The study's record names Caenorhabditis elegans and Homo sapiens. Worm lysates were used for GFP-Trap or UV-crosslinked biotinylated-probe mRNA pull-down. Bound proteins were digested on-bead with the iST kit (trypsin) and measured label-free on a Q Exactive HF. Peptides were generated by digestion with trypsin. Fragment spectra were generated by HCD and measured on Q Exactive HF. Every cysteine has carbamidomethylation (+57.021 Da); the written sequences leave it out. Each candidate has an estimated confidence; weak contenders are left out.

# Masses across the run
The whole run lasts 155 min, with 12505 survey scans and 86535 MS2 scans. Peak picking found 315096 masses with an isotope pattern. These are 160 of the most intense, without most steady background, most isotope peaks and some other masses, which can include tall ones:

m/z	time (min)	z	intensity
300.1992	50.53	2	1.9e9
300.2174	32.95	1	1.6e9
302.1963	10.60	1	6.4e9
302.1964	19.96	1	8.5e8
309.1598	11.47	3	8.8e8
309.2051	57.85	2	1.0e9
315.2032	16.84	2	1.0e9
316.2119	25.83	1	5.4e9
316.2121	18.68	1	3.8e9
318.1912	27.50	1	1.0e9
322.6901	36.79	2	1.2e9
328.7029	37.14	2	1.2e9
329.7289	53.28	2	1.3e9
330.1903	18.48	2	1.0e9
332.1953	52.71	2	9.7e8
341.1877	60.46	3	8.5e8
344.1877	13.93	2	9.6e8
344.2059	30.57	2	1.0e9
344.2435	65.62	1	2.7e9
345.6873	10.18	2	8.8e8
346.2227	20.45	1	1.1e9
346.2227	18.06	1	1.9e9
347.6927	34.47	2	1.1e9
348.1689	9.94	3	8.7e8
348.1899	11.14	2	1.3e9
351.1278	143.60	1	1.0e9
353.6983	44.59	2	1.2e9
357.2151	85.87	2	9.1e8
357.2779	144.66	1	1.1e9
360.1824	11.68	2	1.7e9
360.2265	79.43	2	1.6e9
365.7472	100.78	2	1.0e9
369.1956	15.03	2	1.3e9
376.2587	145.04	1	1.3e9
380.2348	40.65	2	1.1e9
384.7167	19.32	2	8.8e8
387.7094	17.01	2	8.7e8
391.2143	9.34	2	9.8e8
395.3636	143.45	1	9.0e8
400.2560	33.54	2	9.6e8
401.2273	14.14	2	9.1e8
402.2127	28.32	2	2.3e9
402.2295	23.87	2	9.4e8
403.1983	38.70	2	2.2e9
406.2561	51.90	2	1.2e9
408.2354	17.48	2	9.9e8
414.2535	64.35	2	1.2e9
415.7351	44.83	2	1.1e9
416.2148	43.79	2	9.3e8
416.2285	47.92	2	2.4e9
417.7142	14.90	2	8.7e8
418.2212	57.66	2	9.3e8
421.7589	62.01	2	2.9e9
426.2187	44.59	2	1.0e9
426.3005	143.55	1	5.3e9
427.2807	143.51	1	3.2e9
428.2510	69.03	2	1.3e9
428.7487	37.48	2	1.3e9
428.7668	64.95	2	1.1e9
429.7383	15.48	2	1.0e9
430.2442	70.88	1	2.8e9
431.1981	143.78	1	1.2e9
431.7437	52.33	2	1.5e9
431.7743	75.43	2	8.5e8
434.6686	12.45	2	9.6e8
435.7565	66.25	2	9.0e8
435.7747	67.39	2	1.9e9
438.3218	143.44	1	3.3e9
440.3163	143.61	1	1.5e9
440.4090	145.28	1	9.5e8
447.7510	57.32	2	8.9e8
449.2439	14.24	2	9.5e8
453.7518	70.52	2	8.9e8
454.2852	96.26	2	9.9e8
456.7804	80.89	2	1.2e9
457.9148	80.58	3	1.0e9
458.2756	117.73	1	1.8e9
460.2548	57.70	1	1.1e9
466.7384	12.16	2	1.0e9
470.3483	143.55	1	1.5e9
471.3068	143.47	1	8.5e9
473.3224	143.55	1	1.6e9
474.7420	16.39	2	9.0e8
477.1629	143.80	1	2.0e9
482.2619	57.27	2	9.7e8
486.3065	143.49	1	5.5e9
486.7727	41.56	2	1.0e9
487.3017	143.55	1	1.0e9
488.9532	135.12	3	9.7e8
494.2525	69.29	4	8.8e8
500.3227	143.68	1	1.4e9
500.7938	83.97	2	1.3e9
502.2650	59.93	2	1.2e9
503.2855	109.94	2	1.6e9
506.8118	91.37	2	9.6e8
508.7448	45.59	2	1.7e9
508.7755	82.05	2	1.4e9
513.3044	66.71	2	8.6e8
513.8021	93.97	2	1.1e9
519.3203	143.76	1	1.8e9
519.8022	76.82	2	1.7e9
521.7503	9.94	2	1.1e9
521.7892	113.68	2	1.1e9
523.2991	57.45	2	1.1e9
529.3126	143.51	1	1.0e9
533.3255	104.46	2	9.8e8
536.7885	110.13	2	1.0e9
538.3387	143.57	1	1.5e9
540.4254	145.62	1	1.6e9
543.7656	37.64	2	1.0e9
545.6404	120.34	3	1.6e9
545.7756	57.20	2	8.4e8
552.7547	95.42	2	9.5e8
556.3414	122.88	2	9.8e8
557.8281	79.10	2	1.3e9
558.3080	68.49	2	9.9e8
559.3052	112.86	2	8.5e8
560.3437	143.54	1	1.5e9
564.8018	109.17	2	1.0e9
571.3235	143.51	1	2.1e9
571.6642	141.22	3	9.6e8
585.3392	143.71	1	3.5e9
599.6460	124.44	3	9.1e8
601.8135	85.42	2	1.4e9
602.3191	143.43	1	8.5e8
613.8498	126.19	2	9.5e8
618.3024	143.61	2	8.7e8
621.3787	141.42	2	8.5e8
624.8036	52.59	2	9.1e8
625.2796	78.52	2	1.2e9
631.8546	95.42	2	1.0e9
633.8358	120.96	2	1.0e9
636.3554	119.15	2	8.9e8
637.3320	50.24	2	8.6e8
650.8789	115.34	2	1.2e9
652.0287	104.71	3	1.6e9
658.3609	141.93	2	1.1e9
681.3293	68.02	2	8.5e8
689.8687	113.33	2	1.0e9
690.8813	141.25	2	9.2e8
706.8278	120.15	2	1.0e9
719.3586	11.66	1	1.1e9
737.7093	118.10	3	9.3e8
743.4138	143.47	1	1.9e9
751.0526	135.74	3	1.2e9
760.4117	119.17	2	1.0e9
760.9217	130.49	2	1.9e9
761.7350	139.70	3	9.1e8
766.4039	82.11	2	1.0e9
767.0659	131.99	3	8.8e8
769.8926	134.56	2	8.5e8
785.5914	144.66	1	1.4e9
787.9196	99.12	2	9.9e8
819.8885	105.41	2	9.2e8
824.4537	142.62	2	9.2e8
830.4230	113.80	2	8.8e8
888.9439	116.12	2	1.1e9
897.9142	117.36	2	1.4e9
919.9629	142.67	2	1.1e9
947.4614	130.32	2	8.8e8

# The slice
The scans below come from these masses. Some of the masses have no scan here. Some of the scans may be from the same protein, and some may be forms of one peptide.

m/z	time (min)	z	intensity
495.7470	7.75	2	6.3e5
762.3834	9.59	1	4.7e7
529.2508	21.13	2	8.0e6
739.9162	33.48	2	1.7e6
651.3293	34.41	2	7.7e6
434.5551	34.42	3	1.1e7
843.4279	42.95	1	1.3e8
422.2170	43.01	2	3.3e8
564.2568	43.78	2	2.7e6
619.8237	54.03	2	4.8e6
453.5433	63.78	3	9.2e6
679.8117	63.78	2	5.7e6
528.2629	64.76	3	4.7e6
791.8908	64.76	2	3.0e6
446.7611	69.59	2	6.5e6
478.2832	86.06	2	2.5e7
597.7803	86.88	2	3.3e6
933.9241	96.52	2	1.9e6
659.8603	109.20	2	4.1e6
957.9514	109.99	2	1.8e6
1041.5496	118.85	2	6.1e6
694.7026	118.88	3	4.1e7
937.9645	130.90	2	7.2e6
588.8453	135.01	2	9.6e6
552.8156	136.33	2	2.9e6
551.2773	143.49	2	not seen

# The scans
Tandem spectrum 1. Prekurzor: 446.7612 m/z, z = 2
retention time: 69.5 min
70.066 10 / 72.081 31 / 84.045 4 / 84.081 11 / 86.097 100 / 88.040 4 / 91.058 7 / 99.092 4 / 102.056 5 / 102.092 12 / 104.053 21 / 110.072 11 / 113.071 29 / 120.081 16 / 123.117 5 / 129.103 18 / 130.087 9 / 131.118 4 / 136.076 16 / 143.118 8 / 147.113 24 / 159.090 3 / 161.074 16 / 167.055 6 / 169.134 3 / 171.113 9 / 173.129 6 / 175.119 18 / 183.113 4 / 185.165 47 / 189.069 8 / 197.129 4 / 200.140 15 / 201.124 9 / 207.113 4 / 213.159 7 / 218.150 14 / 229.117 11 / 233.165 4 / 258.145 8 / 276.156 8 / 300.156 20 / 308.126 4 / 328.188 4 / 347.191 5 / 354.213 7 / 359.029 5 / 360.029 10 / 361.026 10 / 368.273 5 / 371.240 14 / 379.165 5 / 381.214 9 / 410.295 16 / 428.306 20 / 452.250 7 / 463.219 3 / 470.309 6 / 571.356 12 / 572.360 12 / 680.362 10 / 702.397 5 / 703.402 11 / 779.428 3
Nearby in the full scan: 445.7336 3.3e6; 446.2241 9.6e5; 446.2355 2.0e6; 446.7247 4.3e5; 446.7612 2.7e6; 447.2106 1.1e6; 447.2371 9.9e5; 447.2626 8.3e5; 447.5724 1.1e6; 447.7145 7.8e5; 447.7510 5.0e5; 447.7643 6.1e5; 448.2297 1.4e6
Peak assignments:
ion	m/z
imm L/I	86.097
a2	185.165
imm V	72.081
y1	147.113
internal-DIA	300.156
y1-H2O	129.103
imm Y	136.076
y2-H2O	200.140
y2	218.150
imm K-NH3	84.081
y6	680.362
y1-NH3	130.087
y2-NH3	201.124
y3	381.214
b2	213.159
y4	452.250
b3	328.188
imm D	88.040
y7	779.428
internal-DIAY	463.219
Best match: LVDIAYAK (very strong)
Protein: DnaJ homolog subfamily C member 2 (dnj-11, Q94216)
Further peaks fit a co-eluting peptide: GMMTVPVR (2+), giving y1 175.119, b2 189.069, y3 371.240, y4 470.309, y5 571.356, y6 702.397

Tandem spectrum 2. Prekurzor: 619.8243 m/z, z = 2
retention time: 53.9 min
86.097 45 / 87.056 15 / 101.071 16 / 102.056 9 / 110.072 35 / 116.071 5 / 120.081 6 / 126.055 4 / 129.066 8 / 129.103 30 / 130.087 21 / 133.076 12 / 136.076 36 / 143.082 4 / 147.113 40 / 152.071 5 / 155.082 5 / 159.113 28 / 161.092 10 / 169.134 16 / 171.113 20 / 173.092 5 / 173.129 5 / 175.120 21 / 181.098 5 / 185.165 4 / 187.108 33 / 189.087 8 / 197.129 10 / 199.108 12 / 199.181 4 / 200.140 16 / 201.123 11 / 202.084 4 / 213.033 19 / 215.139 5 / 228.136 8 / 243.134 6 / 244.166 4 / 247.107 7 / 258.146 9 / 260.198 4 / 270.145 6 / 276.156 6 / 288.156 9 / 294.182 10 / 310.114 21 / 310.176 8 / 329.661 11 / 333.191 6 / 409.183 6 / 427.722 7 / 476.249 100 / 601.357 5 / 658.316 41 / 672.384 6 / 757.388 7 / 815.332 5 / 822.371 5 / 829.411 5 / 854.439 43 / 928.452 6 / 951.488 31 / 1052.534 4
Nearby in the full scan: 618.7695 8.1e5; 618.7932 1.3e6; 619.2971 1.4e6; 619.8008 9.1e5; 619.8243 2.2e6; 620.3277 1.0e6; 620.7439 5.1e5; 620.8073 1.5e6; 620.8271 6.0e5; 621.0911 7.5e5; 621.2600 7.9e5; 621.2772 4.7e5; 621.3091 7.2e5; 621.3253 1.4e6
Peak assignments:
ion	m/z
y8²⁺	476.249
y7	854.439
y5	658.316
b2	187.108
y8	951.488
a2	159.113
y1	175.120
imm Q	101.071
y5²⁺	329.661
internal-PPV	294.182
imm E	102.056
b3	288.156
y7²⁺	427.722
y6	757.388
b3-H2O	270.145
y9	1052.534
Best match: SVTPPVPEQER (very strong)
Protein: GPI inositol-deacylase (pgap-1, Q22561)

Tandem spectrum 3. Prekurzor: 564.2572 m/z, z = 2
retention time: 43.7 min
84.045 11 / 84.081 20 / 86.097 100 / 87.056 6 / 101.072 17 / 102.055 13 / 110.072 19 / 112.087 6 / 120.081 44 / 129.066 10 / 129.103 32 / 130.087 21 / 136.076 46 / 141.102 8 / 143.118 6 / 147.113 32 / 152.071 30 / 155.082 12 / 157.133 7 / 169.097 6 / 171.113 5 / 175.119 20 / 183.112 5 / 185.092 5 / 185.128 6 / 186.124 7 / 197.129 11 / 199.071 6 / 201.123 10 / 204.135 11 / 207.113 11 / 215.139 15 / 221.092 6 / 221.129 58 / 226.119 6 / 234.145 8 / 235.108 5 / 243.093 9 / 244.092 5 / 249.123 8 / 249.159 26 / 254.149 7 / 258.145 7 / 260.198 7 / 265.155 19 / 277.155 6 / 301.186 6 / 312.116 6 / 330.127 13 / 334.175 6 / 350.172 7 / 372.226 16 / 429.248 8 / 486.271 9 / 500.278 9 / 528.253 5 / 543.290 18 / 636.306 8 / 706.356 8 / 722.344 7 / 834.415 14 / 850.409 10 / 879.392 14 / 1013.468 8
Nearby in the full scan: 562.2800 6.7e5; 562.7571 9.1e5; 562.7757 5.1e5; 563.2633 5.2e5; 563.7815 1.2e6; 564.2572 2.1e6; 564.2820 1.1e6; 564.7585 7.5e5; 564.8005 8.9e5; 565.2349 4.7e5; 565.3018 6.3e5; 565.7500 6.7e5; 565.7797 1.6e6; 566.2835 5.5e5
Peak assignments:
ion	m/z
imm L/I	86.097
a2	221.129
imm F	120.081
y1-H2O	129.103
y1	147.113
y1-NH3	130.087
imm K-NH3	84.081
y7	879.392
imm E	102.055
imm E-H2O	84.045
y5	636.306
b2	249.123
y2	260.198
imm N	87.056
Best match: TFNESCELK (very strong)
Protein: Innexin-5 (inx-5, Q23027)

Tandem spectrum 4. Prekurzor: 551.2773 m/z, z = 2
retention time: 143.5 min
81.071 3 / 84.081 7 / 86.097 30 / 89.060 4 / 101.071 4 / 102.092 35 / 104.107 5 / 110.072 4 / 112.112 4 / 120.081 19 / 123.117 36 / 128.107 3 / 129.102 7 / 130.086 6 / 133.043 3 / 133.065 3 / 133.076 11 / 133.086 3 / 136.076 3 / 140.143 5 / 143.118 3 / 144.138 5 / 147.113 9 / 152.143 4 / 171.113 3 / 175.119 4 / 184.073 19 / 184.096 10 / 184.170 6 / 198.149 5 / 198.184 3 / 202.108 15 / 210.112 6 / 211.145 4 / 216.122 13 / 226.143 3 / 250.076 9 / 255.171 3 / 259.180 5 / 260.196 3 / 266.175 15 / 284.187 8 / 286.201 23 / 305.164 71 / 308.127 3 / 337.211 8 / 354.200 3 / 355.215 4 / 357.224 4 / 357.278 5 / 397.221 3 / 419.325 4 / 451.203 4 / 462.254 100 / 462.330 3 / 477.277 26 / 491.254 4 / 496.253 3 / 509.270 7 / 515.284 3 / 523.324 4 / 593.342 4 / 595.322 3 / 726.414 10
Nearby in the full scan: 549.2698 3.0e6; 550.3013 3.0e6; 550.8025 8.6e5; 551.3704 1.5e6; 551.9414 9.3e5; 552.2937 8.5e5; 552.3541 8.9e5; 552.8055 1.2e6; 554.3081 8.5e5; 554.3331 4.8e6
Peak assignments: none made
Best match: unidentified

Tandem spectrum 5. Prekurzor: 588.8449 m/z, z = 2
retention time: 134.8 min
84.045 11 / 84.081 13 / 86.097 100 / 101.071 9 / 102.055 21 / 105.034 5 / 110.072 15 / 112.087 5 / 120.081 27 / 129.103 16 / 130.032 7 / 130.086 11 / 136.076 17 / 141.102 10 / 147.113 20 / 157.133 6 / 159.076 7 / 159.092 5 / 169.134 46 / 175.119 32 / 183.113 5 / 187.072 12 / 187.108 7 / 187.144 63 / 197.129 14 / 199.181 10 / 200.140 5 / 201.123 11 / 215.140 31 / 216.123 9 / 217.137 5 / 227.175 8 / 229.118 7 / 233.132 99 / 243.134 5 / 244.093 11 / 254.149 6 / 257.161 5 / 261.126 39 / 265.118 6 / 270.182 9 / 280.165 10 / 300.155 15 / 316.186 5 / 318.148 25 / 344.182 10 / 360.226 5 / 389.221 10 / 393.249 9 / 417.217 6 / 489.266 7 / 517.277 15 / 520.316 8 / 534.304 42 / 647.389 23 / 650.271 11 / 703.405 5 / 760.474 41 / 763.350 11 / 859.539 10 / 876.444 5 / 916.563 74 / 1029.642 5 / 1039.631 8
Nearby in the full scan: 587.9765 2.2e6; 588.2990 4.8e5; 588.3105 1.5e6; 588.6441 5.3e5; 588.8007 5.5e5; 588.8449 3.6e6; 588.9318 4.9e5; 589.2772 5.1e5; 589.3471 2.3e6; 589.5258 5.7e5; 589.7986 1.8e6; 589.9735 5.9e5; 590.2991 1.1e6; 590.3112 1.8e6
Peak assignments:
ion	m/z
imm L/I	86.097
a2	233.132
y8	916.563
y4	534.304
y6	760.474
b2	261.126
y1	175.119
b3	318.148
y5	647.389
imm Y	136.076
y4-NH3	517.277
b2-CH4SO	197.129
y7	859.539
internal-LL-CO	199.181
a4	389.221
internal-IGV	270.182
internal-LL	227.175
b3-CH4SO	254.149
b4	417.217
imm R-NH3	112.087
y9	1029.642
y2-NH3	257.161
Best match: M[Oxidation]IGVLLPYVR (very strong)
Protein: Innexin-5 (inx-5, Q23027)

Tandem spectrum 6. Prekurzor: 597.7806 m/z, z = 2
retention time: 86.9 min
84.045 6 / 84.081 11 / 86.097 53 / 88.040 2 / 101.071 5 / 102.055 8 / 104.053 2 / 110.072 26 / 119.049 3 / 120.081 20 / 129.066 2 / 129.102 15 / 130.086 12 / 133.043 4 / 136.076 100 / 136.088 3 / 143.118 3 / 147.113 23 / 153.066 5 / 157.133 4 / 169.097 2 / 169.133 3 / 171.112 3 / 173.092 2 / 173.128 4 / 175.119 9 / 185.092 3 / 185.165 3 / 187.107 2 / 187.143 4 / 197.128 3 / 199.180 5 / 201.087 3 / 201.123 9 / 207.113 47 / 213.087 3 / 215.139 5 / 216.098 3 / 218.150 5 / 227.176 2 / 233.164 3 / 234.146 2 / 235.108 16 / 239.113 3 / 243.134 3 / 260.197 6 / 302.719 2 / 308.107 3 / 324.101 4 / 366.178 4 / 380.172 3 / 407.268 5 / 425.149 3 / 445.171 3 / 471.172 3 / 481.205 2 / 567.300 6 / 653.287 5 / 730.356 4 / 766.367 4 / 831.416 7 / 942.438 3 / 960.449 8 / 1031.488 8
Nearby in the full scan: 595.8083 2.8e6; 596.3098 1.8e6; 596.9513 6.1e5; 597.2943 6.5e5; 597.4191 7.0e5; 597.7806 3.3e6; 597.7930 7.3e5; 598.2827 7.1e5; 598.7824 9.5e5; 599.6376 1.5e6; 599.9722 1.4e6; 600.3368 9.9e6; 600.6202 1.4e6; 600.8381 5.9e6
Peak assignments:
ion	m/z
imm Y	136.076
imm L/I	86.097
a2	207.113
y1	147.113
imm F	120.081
b2	235.108
y1-H2O	129.102
y1-NH3	130.086
imm K-NH3	84.081
y7	960.449
imm E	102.055
y8	1031.488
y6	831.416
y4	567.300
y2	260.197
imm E-H2O	84.045
y3	407.268
y5	730.356
imm C(cam)	133.043
internal-YC	324.101
internal-CF	308.107
y7-H2O	942.438
internal-TYC	425.149
internal-YCF	471.172
internal-AE	201.087
internal-AE-CO	173.092
Best match: YAETYCFIK (very strong)
Protein: Innexin-5 (inx-5, Q23027)

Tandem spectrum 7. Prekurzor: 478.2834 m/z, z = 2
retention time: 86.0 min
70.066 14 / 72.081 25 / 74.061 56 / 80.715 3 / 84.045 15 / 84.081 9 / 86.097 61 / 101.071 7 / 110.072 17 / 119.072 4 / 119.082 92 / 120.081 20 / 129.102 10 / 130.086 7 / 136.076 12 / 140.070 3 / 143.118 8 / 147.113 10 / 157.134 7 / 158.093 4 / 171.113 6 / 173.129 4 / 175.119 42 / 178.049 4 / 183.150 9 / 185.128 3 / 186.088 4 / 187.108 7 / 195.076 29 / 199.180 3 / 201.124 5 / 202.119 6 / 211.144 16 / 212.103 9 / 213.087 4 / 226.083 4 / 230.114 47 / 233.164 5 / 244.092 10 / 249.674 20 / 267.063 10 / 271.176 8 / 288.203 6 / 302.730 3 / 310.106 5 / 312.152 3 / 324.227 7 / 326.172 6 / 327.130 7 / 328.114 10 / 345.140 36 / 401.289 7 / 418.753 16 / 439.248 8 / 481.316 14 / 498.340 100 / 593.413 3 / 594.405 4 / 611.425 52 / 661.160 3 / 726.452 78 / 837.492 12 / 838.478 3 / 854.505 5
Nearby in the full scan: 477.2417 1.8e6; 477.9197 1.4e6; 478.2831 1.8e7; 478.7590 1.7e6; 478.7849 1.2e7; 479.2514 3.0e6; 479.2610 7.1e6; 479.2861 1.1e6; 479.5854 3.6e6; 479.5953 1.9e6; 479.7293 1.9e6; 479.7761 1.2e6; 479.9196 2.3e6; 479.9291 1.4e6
Peak assignments:
ion	m/z
y4	498.340
y6	726.452
imm L/I	86.097
a1	74.061
y5	611.425
b2	230.114
y1	175.119
b3	345.140
y4²⁺	249.674
internal-LP	211.144
y7-H2O²⁺	418.753
imm Q-NH3	84.045
imm P	70.066
y4-NH3	481.316
y7-NH3	837.492
internal-QD	244.092
b3-NH3	328.114
internal-LP-CO	183.150
b2-H2O	212.103
y2-NH3	271.176
b3-H2O	327.130
y3	401.289
imm Q	101.071
internal-LPL	324.227
internal-DLP	326.172
y2	288.203
a2	202.119
y7	854.505
b2-NH3	213.087
y1-NH3	158.093
Best match: TQDLPLIR (strong)

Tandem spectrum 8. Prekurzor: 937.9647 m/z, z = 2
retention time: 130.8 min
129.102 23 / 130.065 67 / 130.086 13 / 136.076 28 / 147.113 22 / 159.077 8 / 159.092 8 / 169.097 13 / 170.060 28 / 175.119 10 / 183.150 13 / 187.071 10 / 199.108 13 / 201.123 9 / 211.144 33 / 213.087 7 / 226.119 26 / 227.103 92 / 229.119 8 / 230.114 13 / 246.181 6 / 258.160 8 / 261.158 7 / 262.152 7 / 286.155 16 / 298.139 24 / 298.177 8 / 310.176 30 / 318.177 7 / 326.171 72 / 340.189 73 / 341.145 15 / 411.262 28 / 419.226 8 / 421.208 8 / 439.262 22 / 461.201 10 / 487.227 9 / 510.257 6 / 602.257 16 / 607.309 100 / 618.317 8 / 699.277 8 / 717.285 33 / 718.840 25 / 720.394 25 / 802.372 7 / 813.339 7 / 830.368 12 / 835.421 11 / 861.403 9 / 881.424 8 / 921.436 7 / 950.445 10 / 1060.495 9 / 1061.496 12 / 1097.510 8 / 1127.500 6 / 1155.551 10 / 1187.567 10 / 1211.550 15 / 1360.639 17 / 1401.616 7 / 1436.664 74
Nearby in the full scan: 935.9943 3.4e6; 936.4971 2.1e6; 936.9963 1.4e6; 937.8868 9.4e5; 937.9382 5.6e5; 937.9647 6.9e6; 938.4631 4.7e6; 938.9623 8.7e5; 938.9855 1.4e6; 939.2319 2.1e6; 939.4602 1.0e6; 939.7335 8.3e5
Peak assignments:
ion	m/z
y5	607.309
internal-PE	227.103
y12	1436.664
b3	340.189
internal-PEV	326.171
b2	211.144
internal-PQNFDD	717.285
y2	310.176
a4	411.262
imm Y	136.076
internal-PQ	226.119
y6	720.394
y12²⁺	718.840
internal-PAE	298.139
y1-H2O	129.102
y1	147.113
b4	439.262
internal-PQNFD	602.257
y10	1211.550
internal-PA	169.097
a2	183.150
internal-PE-CO	199.108
y1-NH3	130.086
y7	835.421
y8	950.445
internal-PAEY	461.201
internal-EV-CO	201.123
internal-PQNF	487.227
y15²⁺	881.424
y9	1097.510
y3-H2O	421.208
internal-EV	229.119
y4	510.257
Best match: IPEVPQNFDDIPAEYK (very strong)
Protein: Fatty-acid and retinol-binding protein 2 (far-2, P34383)

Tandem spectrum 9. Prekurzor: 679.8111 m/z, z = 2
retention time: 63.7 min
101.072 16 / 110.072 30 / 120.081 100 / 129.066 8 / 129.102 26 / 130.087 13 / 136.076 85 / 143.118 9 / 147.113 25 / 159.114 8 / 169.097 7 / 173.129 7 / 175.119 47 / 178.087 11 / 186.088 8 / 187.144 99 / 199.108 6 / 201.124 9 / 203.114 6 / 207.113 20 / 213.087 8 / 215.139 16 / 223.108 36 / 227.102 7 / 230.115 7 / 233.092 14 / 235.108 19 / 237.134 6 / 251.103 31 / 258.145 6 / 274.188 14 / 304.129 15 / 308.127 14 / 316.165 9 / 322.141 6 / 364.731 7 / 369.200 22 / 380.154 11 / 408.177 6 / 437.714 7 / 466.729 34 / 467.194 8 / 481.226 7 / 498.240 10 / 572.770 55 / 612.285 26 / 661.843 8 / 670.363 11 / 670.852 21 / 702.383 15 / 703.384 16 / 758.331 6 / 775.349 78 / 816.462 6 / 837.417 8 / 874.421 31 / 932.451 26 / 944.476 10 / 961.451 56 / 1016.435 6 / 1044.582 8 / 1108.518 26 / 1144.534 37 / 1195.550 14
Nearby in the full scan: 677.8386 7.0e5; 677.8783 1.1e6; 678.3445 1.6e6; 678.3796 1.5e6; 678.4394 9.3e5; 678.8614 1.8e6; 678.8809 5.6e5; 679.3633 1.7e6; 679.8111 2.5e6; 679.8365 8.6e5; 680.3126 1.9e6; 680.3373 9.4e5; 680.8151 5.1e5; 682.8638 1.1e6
Peak assignments:
ion	m/z
imm F	120.081
imm Y	136.076
y6	775.349
y8	961.451
y1	175.119
a2	223.108
b2	251.103
y7	874.421
imm H	110.072
y9	1108.518
y5	612.285
y3	369.200
internal-SF-CO	207.113
internal-SF	235.108
internal-SFS-H2O	304.129
y10	1195.550
b2-H2O	233.092
y4	498.240
b4-H2O	467.194
y8²⁺	481.226
y7²⁺	437.714
internal-SFS	322.141
Best match: YSFSVYNEGHR (very strong)
Protein: GPI inositol-deacylase (pgap-1, Q22561)

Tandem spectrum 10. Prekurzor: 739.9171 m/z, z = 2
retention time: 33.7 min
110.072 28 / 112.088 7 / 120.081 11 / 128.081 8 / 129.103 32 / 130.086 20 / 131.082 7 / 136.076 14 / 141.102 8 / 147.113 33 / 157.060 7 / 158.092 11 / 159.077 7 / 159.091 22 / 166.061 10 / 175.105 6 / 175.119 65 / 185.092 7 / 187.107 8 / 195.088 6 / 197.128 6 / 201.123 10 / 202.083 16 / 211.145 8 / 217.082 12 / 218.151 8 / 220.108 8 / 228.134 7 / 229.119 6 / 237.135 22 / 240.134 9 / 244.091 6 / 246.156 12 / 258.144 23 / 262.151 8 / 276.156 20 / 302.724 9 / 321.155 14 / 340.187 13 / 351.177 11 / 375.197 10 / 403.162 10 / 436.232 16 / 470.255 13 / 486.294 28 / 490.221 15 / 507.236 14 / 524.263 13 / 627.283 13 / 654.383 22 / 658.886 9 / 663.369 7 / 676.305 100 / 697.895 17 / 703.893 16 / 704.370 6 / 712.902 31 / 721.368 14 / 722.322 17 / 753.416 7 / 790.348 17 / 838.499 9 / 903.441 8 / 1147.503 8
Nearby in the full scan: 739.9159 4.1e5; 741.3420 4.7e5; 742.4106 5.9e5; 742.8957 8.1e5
Peak assignments: none made
Best match: none found

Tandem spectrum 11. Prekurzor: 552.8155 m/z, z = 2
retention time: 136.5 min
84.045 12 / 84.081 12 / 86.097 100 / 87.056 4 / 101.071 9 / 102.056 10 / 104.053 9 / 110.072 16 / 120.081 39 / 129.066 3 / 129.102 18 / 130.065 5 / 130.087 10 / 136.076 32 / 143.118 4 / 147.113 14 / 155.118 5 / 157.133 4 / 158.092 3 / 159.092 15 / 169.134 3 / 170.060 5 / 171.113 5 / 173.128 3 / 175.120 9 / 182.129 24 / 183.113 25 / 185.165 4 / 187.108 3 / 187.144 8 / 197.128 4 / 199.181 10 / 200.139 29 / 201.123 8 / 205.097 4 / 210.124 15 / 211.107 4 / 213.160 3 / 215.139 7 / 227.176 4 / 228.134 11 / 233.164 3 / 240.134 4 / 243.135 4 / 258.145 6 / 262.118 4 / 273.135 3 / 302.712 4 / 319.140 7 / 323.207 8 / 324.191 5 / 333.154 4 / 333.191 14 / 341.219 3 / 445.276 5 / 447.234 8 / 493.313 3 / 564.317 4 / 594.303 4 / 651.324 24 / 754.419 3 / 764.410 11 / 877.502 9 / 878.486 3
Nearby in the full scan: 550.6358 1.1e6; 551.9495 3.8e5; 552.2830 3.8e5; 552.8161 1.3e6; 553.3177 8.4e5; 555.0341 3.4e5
Peak assignments:
ion	m/z
imm L/I	86.097
imm F	120.081
a2	200.139
y5	651.324
y1-H2O	129.102
imm W	159.092
b2-H2O	210.124
y1	147.113
y2	333.191
imm Q-NH3	84.045
imm K-NH3	84.081
b2	228.134
y6	764.410
y1-NH3	130.087
internal-LL-CO	199.181
a1	101.071
b3-H2O	323.207
y3	447.234
internal-GFN	319.140
b3-NH3	324.191
internal-LG	171.113
internal-FN	262.118
internal-VL-CO	185.165
imm N	87.056
internal-LL	227.176
internal-LG-CO	143.118
internal-GF	205.097
y4	594.303
b2-NH3	211.107
internal-VL	213.160
b7-H2O	754.419
b5-H2O	493.313
b3	341.219
Best match: QVLLGFNWK (very strong)
Protein: Epoxide hydrolase (C45B11.6, A4UVK7)

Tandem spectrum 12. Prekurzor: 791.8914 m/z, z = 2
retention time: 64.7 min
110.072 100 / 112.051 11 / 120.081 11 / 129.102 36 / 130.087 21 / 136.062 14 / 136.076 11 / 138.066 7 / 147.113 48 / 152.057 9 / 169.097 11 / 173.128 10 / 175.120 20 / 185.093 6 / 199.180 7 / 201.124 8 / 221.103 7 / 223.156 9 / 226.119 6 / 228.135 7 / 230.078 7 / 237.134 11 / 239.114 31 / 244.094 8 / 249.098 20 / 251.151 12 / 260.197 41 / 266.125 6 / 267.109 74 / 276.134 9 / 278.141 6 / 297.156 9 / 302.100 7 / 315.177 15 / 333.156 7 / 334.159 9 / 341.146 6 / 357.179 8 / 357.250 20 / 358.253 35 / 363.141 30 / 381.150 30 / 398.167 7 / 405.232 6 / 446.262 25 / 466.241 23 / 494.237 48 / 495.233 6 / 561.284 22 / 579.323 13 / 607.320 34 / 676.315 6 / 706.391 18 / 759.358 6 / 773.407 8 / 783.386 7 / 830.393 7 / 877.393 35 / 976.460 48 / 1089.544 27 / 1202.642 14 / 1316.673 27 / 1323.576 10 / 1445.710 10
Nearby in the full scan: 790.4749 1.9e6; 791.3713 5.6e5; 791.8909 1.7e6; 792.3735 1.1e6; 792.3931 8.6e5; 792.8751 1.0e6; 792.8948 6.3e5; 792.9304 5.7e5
Peak assignments:
ion	m/z
imm H	110.072
b2	267.109
b4	494.237
y10	976.460
y1	147.113
y2	260.197
y1-H2O	129.102
y9	877.393
b5	607.320
a2	239.114
b3	381.150
b3-H2O	363.141
y11	1089.544
y13	1316.673
y4	446.262
a4	466.241
y5	561.284
y1-NH3	130.087
b2-H2O	249.098
b6	706.391
a5	579.323
y14	1445.710
b13	1323.576
internal-ENL	357.179
internal-EN	244.094
internal-NL	228.135
internal-DGE	302.100
internal-GGD	230.078
y6	676.315
Best match: HENLIVSGGDDGELK (very strong)
Protein: Glutamate-rich WD repeat-containing protein 1 (grwd-1, Q9N393)

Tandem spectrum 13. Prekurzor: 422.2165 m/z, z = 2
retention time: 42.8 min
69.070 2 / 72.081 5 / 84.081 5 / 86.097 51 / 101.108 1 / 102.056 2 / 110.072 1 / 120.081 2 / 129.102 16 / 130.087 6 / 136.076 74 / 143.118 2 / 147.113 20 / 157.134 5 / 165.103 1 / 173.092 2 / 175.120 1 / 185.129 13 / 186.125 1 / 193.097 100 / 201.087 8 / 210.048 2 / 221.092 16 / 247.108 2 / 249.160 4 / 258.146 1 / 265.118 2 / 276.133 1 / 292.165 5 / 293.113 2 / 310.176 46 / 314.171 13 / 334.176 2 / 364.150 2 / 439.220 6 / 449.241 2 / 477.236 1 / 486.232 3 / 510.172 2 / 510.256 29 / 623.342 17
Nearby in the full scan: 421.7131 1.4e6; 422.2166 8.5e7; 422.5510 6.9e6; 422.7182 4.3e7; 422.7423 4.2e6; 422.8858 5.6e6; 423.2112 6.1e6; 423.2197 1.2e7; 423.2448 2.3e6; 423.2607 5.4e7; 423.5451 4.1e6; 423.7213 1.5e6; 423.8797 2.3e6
Peak assignments:
ion	m/z
a2	193.097
imm Y	136.076
imm L/I	86.097
y2	310.176
y4	510.256
y1	147.113
y5	623.342
b2	221.092
y1-H2O	129.102
internal-IAE	314.171
internal-IA	185.129
internal-AE	201.087
y3	439.220
y1-NH3	130.087
internal-IA-CO	157.134
imm K-NH3	84.081
y2-H2O	292.165
internal-EY-CO	265.118
internal-AE-CO	173.092
internal-AEY	364.150
internal-EY	293.113
imm E	102.056
b3	334.176
imm K	101.108
internal-YIAE	477.236
Best match: GYIAEYK (very strong)
Protein: Fatty-acid and retinol-binding protein 2 (far-2, P34383)

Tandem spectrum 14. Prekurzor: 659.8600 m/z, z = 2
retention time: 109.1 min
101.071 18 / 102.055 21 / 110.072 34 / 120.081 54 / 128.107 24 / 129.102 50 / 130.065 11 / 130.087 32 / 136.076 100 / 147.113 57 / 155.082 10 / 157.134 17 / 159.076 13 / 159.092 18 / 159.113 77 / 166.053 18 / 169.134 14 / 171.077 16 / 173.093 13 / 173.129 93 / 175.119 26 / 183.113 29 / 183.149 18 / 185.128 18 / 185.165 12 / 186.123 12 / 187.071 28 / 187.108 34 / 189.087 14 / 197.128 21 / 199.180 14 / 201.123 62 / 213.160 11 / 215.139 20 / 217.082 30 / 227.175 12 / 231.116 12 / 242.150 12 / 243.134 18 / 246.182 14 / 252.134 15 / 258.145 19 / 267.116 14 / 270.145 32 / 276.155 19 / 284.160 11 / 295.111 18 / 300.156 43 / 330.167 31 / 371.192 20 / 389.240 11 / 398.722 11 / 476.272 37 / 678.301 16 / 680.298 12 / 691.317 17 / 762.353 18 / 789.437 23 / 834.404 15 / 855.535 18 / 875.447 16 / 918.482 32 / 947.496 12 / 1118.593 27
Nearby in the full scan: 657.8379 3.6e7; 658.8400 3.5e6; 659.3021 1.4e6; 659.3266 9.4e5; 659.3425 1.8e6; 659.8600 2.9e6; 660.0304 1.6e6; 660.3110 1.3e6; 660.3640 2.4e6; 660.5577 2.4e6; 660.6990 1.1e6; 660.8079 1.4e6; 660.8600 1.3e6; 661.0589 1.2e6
Peak assignments:
ion	m/z
a2	173.129
b2	201.123
y1	147.113
y1-H2O	129.102
y4	476.272
y8	918.482
b3-H2O	270.145
y1-NH3	130.087
internal-SLE	330.167
b2-H2O	183.113
y10	1118.593
y7	789.437
imm E	102.055
y2-H2O	258.145
y2	276.155
y3	389.240
Best match: VTSLEEAISLEK (very strong)
Protein: Protein CASP (ceh-44, Q8IA98)

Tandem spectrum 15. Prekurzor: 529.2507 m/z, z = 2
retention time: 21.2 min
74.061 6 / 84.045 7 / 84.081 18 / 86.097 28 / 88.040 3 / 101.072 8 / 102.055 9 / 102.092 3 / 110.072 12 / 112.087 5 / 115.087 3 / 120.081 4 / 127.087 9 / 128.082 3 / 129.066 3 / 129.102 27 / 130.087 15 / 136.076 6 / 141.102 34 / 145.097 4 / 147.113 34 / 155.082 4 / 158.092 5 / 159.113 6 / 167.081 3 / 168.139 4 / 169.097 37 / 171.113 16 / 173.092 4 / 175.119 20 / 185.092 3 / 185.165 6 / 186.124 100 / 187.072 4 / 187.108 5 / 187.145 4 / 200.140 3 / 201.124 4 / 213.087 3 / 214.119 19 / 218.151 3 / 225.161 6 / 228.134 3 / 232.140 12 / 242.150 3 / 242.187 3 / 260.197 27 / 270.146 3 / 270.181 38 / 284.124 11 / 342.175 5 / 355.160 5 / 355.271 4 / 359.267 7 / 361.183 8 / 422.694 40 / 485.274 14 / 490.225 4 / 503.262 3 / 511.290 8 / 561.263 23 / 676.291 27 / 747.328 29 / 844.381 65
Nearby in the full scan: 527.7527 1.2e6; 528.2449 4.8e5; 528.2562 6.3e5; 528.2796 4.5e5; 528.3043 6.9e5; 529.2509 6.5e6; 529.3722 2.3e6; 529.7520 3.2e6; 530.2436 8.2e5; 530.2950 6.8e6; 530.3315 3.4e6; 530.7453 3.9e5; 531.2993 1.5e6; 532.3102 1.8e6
Peak assignments:
ion	m/z
a2	186.124
y8	844.381
y8²⁺	422.694
internal-PA	169.097
internal-PA-CO	141.102
y7	747.328
y6	676.291
y5	561.263
y1	175.119
b2	214.119
y2	232.140
internal-PAD	284.124
imm E	102.055
y3	361.183
imm E-H2O	84.045
imm R-NH3	112.087
internal-PADA	355.160
y1-NH3	158.092
internal-AD	187.072
y4	490.225
imm D	88.040
Best match: NVPADAEEGR (very strong)
Protein: Plasma membrane proteolipid 3 (CELE_T23B3.2, P91491)

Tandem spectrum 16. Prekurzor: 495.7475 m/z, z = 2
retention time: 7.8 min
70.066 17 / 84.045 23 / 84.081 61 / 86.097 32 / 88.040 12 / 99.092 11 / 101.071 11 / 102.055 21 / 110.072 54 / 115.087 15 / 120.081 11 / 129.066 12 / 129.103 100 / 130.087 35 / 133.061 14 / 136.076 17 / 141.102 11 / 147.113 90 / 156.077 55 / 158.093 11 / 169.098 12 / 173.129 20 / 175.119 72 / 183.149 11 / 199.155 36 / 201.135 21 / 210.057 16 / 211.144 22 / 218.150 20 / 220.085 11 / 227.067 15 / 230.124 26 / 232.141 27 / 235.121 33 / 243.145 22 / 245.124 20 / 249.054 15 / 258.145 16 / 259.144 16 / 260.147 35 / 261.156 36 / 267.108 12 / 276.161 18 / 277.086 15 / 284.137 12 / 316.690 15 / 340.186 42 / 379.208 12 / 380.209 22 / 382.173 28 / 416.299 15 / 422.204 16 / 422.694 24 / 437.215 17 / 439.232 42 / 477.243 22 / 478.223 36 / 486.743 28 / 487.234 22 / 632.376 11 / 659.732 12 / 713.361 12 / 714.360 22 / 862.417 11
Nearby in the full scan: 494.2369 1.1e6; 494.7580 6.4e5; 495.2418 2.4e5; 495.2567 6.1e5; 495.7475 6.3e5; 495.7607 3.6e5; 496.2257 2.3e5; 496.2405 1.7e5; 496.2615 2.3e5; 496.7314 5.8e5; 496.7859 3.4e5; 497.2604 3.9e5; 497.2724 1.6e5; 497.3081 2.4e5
Peak assignments:
ion	m/z
y1-H2O	129.103
y1	147.113
imm K-NH3	84.081
y1-NH3	130.087
imm L/I	86.097
prec-H2O²⁺	486.743
b7²⁺	422.694
imm E-H2O	84.045
prec-NH3²⁺	487.234
imm E	102.055
y5²⁺	316.690
b2-NH3	227.067
y3	416.299
imm D	88.040
y5	632.376
a1	101.071
Best match: QDDSEIRK (strong)
Protein: Protein CASP (ceh-44, Q8IA98)

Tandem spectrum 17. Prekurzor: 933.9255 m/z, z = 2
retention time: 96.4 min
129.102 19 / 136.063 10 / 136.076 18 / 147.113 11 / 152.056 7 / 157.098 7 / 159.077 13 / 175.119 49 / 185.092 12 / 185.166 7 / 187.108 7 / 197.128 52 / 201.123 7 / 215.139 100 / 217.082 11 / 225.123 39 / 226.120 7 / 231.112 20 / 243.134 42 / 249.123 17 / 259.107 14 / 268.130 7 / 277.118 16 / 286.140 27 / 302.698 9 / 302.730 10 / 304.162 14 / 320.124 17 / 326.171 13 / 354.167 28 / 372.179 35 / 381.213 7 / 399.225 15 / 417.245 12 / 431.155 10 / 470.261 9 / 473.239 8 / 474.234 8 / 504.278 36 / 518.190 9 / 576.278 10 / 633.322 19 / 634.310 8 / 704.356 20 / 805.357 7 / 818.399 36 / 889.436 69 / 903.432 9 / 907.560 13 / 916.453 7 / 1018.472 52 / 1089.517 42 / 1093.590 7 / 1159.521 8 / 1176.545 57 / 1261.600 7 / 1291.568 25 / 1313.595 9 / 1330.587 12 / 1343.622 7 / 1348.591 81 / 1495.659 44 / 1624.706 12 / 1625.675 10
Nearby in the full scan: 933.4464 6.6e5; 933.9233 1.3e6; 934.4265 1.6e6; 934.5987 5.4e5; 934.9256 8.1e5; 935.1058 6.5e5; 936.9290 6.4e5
Peak assignments:
ion	m/z
a2	215.139
y13	1348.591
y8	889.436
y11	1176.545
y9	1018.472
y1	175.119
y14	1495.659
b2	243.134
y10	1089.517
b2-H2O	225.123
y4	504.278
y7	818.399
b3	372.179
b3-H2O	354.167
y12	1291.568
y6	704.356
y5	633.322
internal-EF-CO	249.123
internal-FGD	320.124
internal-EF	277.118
internal-EF-H2O	259.107
y2	304.162
internal-SA	159.077
y15	1624.706
y3	417.245
y13-H2O	1330.587
internal-ES	217.082
y11-NH3	1159.521
internal-SI	201.123
Best match: EIEFGDSAEANAESIER (very strong)
Protein: Protein CASP (ceh-44, Q8IA98)

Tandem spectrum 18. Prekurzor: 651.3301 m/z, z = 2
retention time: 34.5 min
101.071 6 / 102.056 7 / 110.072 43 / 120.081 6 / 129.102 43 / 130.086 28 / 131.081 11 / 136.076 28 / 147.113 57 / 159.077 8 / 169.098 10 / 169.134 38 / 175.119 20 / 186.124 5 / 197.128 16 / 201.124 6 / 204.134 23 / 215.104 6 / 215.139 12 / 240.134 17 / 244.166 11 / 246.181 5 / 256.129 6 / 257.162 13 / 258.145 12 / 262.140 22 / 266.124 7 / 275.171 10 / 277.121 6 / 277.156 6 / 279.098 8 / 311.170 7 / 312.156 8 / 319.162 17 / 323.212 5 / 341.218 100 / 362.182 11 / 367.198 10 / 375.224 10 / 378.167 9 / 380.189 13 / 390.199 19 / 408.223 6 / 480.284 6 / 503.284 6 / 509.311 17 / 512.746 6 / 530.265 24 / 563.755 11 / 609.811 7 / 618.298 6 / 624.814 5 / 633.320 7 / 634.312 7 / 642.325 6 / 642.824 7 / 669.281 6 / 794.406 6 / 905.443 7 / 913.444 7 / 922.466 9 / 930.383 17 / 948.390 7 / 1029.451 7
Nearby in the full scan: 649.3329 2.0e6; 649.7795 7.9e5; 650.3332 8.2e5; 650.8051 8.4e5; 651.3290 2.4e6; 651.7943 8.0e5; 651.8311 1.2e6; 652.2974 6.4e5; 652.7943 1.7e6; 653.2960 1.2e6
Peak assignments:
ion	m/z
y1	147.113
imm H	110.072
y1-H2O	129.102
y1-NH3	130.086
imm Y	136.076
y9²⁺	530.265
y2	262.140
y4	390.199
y3	319.162
b3	380.189
a2	215.139
b3-H2O	362.182
y8	922.466
y8-NH3	905.443
a1	102.056
prec-H2O²⁺ 13C	642.824
prec-H2O²⁺	642.325
b5-H2O	618.298
y7	794.406
y5	503.284
imm Q	101.071
Best match: ELHQQYLAGDK (very strong)
Protein: Fatty-acid and retinol-binding protein 2 (far-2, P34383)

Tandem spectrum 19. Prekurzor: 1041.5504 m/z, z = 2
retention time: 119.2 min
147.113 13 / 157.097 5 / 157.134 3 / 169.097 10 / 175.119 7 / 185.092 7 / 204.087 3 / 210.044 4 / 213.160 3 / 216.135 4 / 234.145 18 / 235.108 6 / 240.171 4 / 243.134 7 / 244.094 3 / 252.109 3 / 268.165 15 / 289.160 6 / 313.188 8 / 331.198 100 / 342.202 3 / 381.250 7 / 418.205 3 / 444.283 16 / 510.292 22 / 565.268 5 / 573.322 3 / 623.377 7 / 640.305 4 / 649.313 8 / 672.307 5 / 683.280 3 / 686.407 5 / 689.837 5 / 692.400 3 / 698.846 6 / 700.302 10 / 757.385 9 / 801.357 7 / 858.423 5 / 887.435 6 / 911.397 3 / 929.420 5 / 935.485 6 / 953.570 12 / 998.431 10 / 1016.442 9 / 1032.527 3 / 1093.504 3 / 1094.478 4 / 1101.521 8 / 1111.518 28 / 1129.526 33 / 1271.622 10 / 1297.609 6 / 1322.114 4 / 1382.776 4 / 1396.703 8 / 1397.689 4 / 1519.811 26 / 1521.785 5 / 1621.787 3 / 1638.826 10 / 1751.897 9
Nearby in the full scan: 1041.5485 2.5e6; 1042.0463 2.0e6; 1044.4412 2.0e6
Peak assignments:
ion	m/z
y3	331.198
b10	1129.526
b10-H2O	1111.518
internal-PAVLE	510.292
y2	234.145
y4	444.283
internal-PAV	268.165
y1	147.113
y9	953.570
b6	700.302
b15	1638.826
b9-H2O	998.431
internal-PA	169.097
b16	1751.897
b9	1016.442
y3-H2O	313.188
b13	1396.703
b12²⁺	649.313
internal-LE	243.134
internal-PAVLEI	623.377
b7	801.357
internal-IPAV	381.250
internal-PS	185.092
b2	235.108
b13²⁺	698.846
b12	1297.609
y6	686.407
a6	672.307
b13-H2O²⁺	689.837
b10²⁺	565.268
b8	929.420
internal-PS-CO	157.097
b12-H2O²⁺	640.305
y2-H2O	216.135
y13	1382.776
b15-NH3	1621.787
internal-VL	213.160
prec-H2O²⁺	1032.527
b6-NH3	683.280
b8-H2O	911.397
internal-VLE	342.202
y5	573.322
internal-NH	252.109
Best match: YAVDNHTQSIPAVLEIPSK (very strong)
Protein: Probable V-type proton ATPase subunit F (vha-9, Q23680)
Further peaks fit a co-eluting peptide: IPDPCNIGLNETPEIENR (2+), giving y1 175.119, y2 289.160, y3 418.205, y6 757.385, y9 1101.521, y11 1271.622

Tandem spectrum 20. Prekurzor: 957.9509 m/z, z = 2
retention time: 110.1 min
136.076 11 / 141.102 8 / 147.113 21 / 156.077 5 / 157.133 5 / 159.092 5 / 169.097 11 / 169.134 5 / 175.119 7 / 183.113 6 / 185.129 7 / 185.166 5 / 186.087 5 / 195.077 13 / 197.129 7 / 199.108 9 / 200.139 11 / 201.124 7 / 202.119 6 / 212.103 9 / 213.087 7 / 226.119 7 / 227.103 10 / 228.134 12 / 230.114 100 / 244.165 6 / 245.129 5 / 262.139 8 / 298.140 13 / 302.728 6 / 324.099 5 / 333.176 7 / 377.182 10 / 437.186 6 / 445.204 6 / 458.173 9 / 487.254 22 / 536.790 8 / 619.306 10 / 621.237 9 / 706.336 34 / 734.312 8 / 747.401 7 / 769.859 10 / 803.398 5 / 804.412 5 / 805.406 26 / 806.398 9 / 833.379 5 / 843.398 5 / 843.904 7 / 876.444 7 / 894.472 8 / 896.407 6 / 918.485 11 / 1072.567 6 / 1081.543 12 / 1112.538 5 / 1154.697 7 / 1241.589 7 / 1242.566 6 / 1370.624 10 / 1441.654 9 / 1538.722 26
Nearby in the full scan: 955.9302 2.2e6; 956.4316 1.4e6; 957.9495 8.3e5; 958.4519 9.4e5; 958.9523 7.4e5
Peak assignments:
ion	m/z
b2	230.114
y7	706.336
y14	1538.722
y8	805.406
y1	147.113
internal-PAE	298.140
y10	1081.543
imm Y	136.076
internal-PA	169.097
y9	918.485
b3	377.182
y14²⁺	769.859
y6	619.306
y12	1370.624
y13	1441.654
b2-H2O	212.103
internal-PAECY	621.237
internal-PAEC	458.173
internal-PA-CO	141.102
internal-PAECYI	734.312
y2	262.139
b2-NH3	213.087
y3	333.176
y11	1241.589
y15²⁺ 13C	843.904
internal-CYI	437.186
a2	202.119
internal-FPAE	445.204
y15²⁺	843.398
internal-FP	245.129
internal-CY	324.099
Best match: TQFPAECYIVSGTQADK (very strong)
Protein: Glutamate-rich WD repeat-containing protein 1 (grwd-1, Q9N393)

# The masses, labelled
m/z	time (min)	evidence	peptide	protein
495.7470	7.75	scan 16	QDDSEIRK	ceh-44
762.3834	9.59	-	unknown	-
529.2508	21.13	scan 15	NVPADAEEGR	Plasma membrane proteolipid 3 (P91491)
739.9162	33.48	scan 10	unknown	-
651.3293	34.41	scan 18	ELHQQYLAGDK	far-2
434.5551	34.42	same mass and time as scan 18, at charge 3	ELHQQYLAGDK	far-2
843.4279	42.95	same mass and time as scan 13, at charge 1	GYIAEYK	far-2
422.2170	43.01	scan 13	GYIAEYK	far-2
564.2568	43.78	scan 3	TFNESCELK	inx-5
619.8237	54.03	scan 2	SVTPPVPEQER	pgap-1
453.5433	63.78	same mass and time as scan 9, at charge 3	YSFSVYNEGHR	pgap-1
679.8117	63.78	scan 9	YSFSVYNEGHR	pgap-1
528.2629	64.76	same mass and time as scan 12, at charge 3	HENLIVSGGDDGELK	grwd-1
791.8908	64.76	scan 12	HENLIVSGGDDGELK	grwd-1
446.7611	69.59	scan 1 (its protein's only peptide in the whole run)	LVDIAYAK	dnj-11 (rests on one peptide)
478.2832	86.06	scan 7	TQDLPLIR	-
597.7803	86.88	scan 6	YAETYCFIK	inx-5
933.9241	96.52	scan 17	EIEFGDSAEANAESIER	ceh-44
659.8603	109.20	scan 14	VTSLEEAISLEK	ceh-44
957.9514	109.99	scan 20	TQFPAECYIVSGTQADK	grwd-1
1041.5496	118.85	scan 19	YAVDNHTQSIPAVLEIPSK	vha-9
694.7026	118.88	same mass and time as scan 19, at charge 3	YAVDNHTQSIPAVLEIPSK	vha-9
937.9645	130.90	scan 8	IPEVPQNFDDIPAEYK	far-2
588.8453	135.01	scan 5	M[Oxidation]IGVLLPYVR	inx-5
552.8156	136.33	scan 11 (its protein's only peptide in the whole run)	QVLLGFNWK	C45B11.6 (rests on one peptide)
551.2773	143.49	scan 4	unknown	-

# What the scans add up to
- Scans 2 and 9: 2 peptides of GPI inositol-deacylase (pgap-1, Q22561). These scans cover residues 74-84 and 685-695 of its 718 residues.
- Scans 3, 5 and 6: 3 peptides of Innexin-5 (inx-5, Q23027). These scans cover residues 1-10, 66-74 and 130-138 of its 447 residues.
- Scans 8, 13 and 18: 3 peptides of Fatty-acid and retinol-binding protein 2 (far-2, P34383). These scans cover residues 20-35, 119-129 and 141-147 of its 182 residues.
- Scans 12 and 20: 2 peptides of Glutamate-rich WD repeat-containing protein 1 (grwd-1, Q9N393). These scans cover residues 91-107 and 333-347 of its 453 residues.
- Scans 14, 16 and 17: 3 peptides of Protein CASP (ceh-44, Q8IA98). These scans cover residues 31-38, 357-373 and 485-496 of its 621 residues.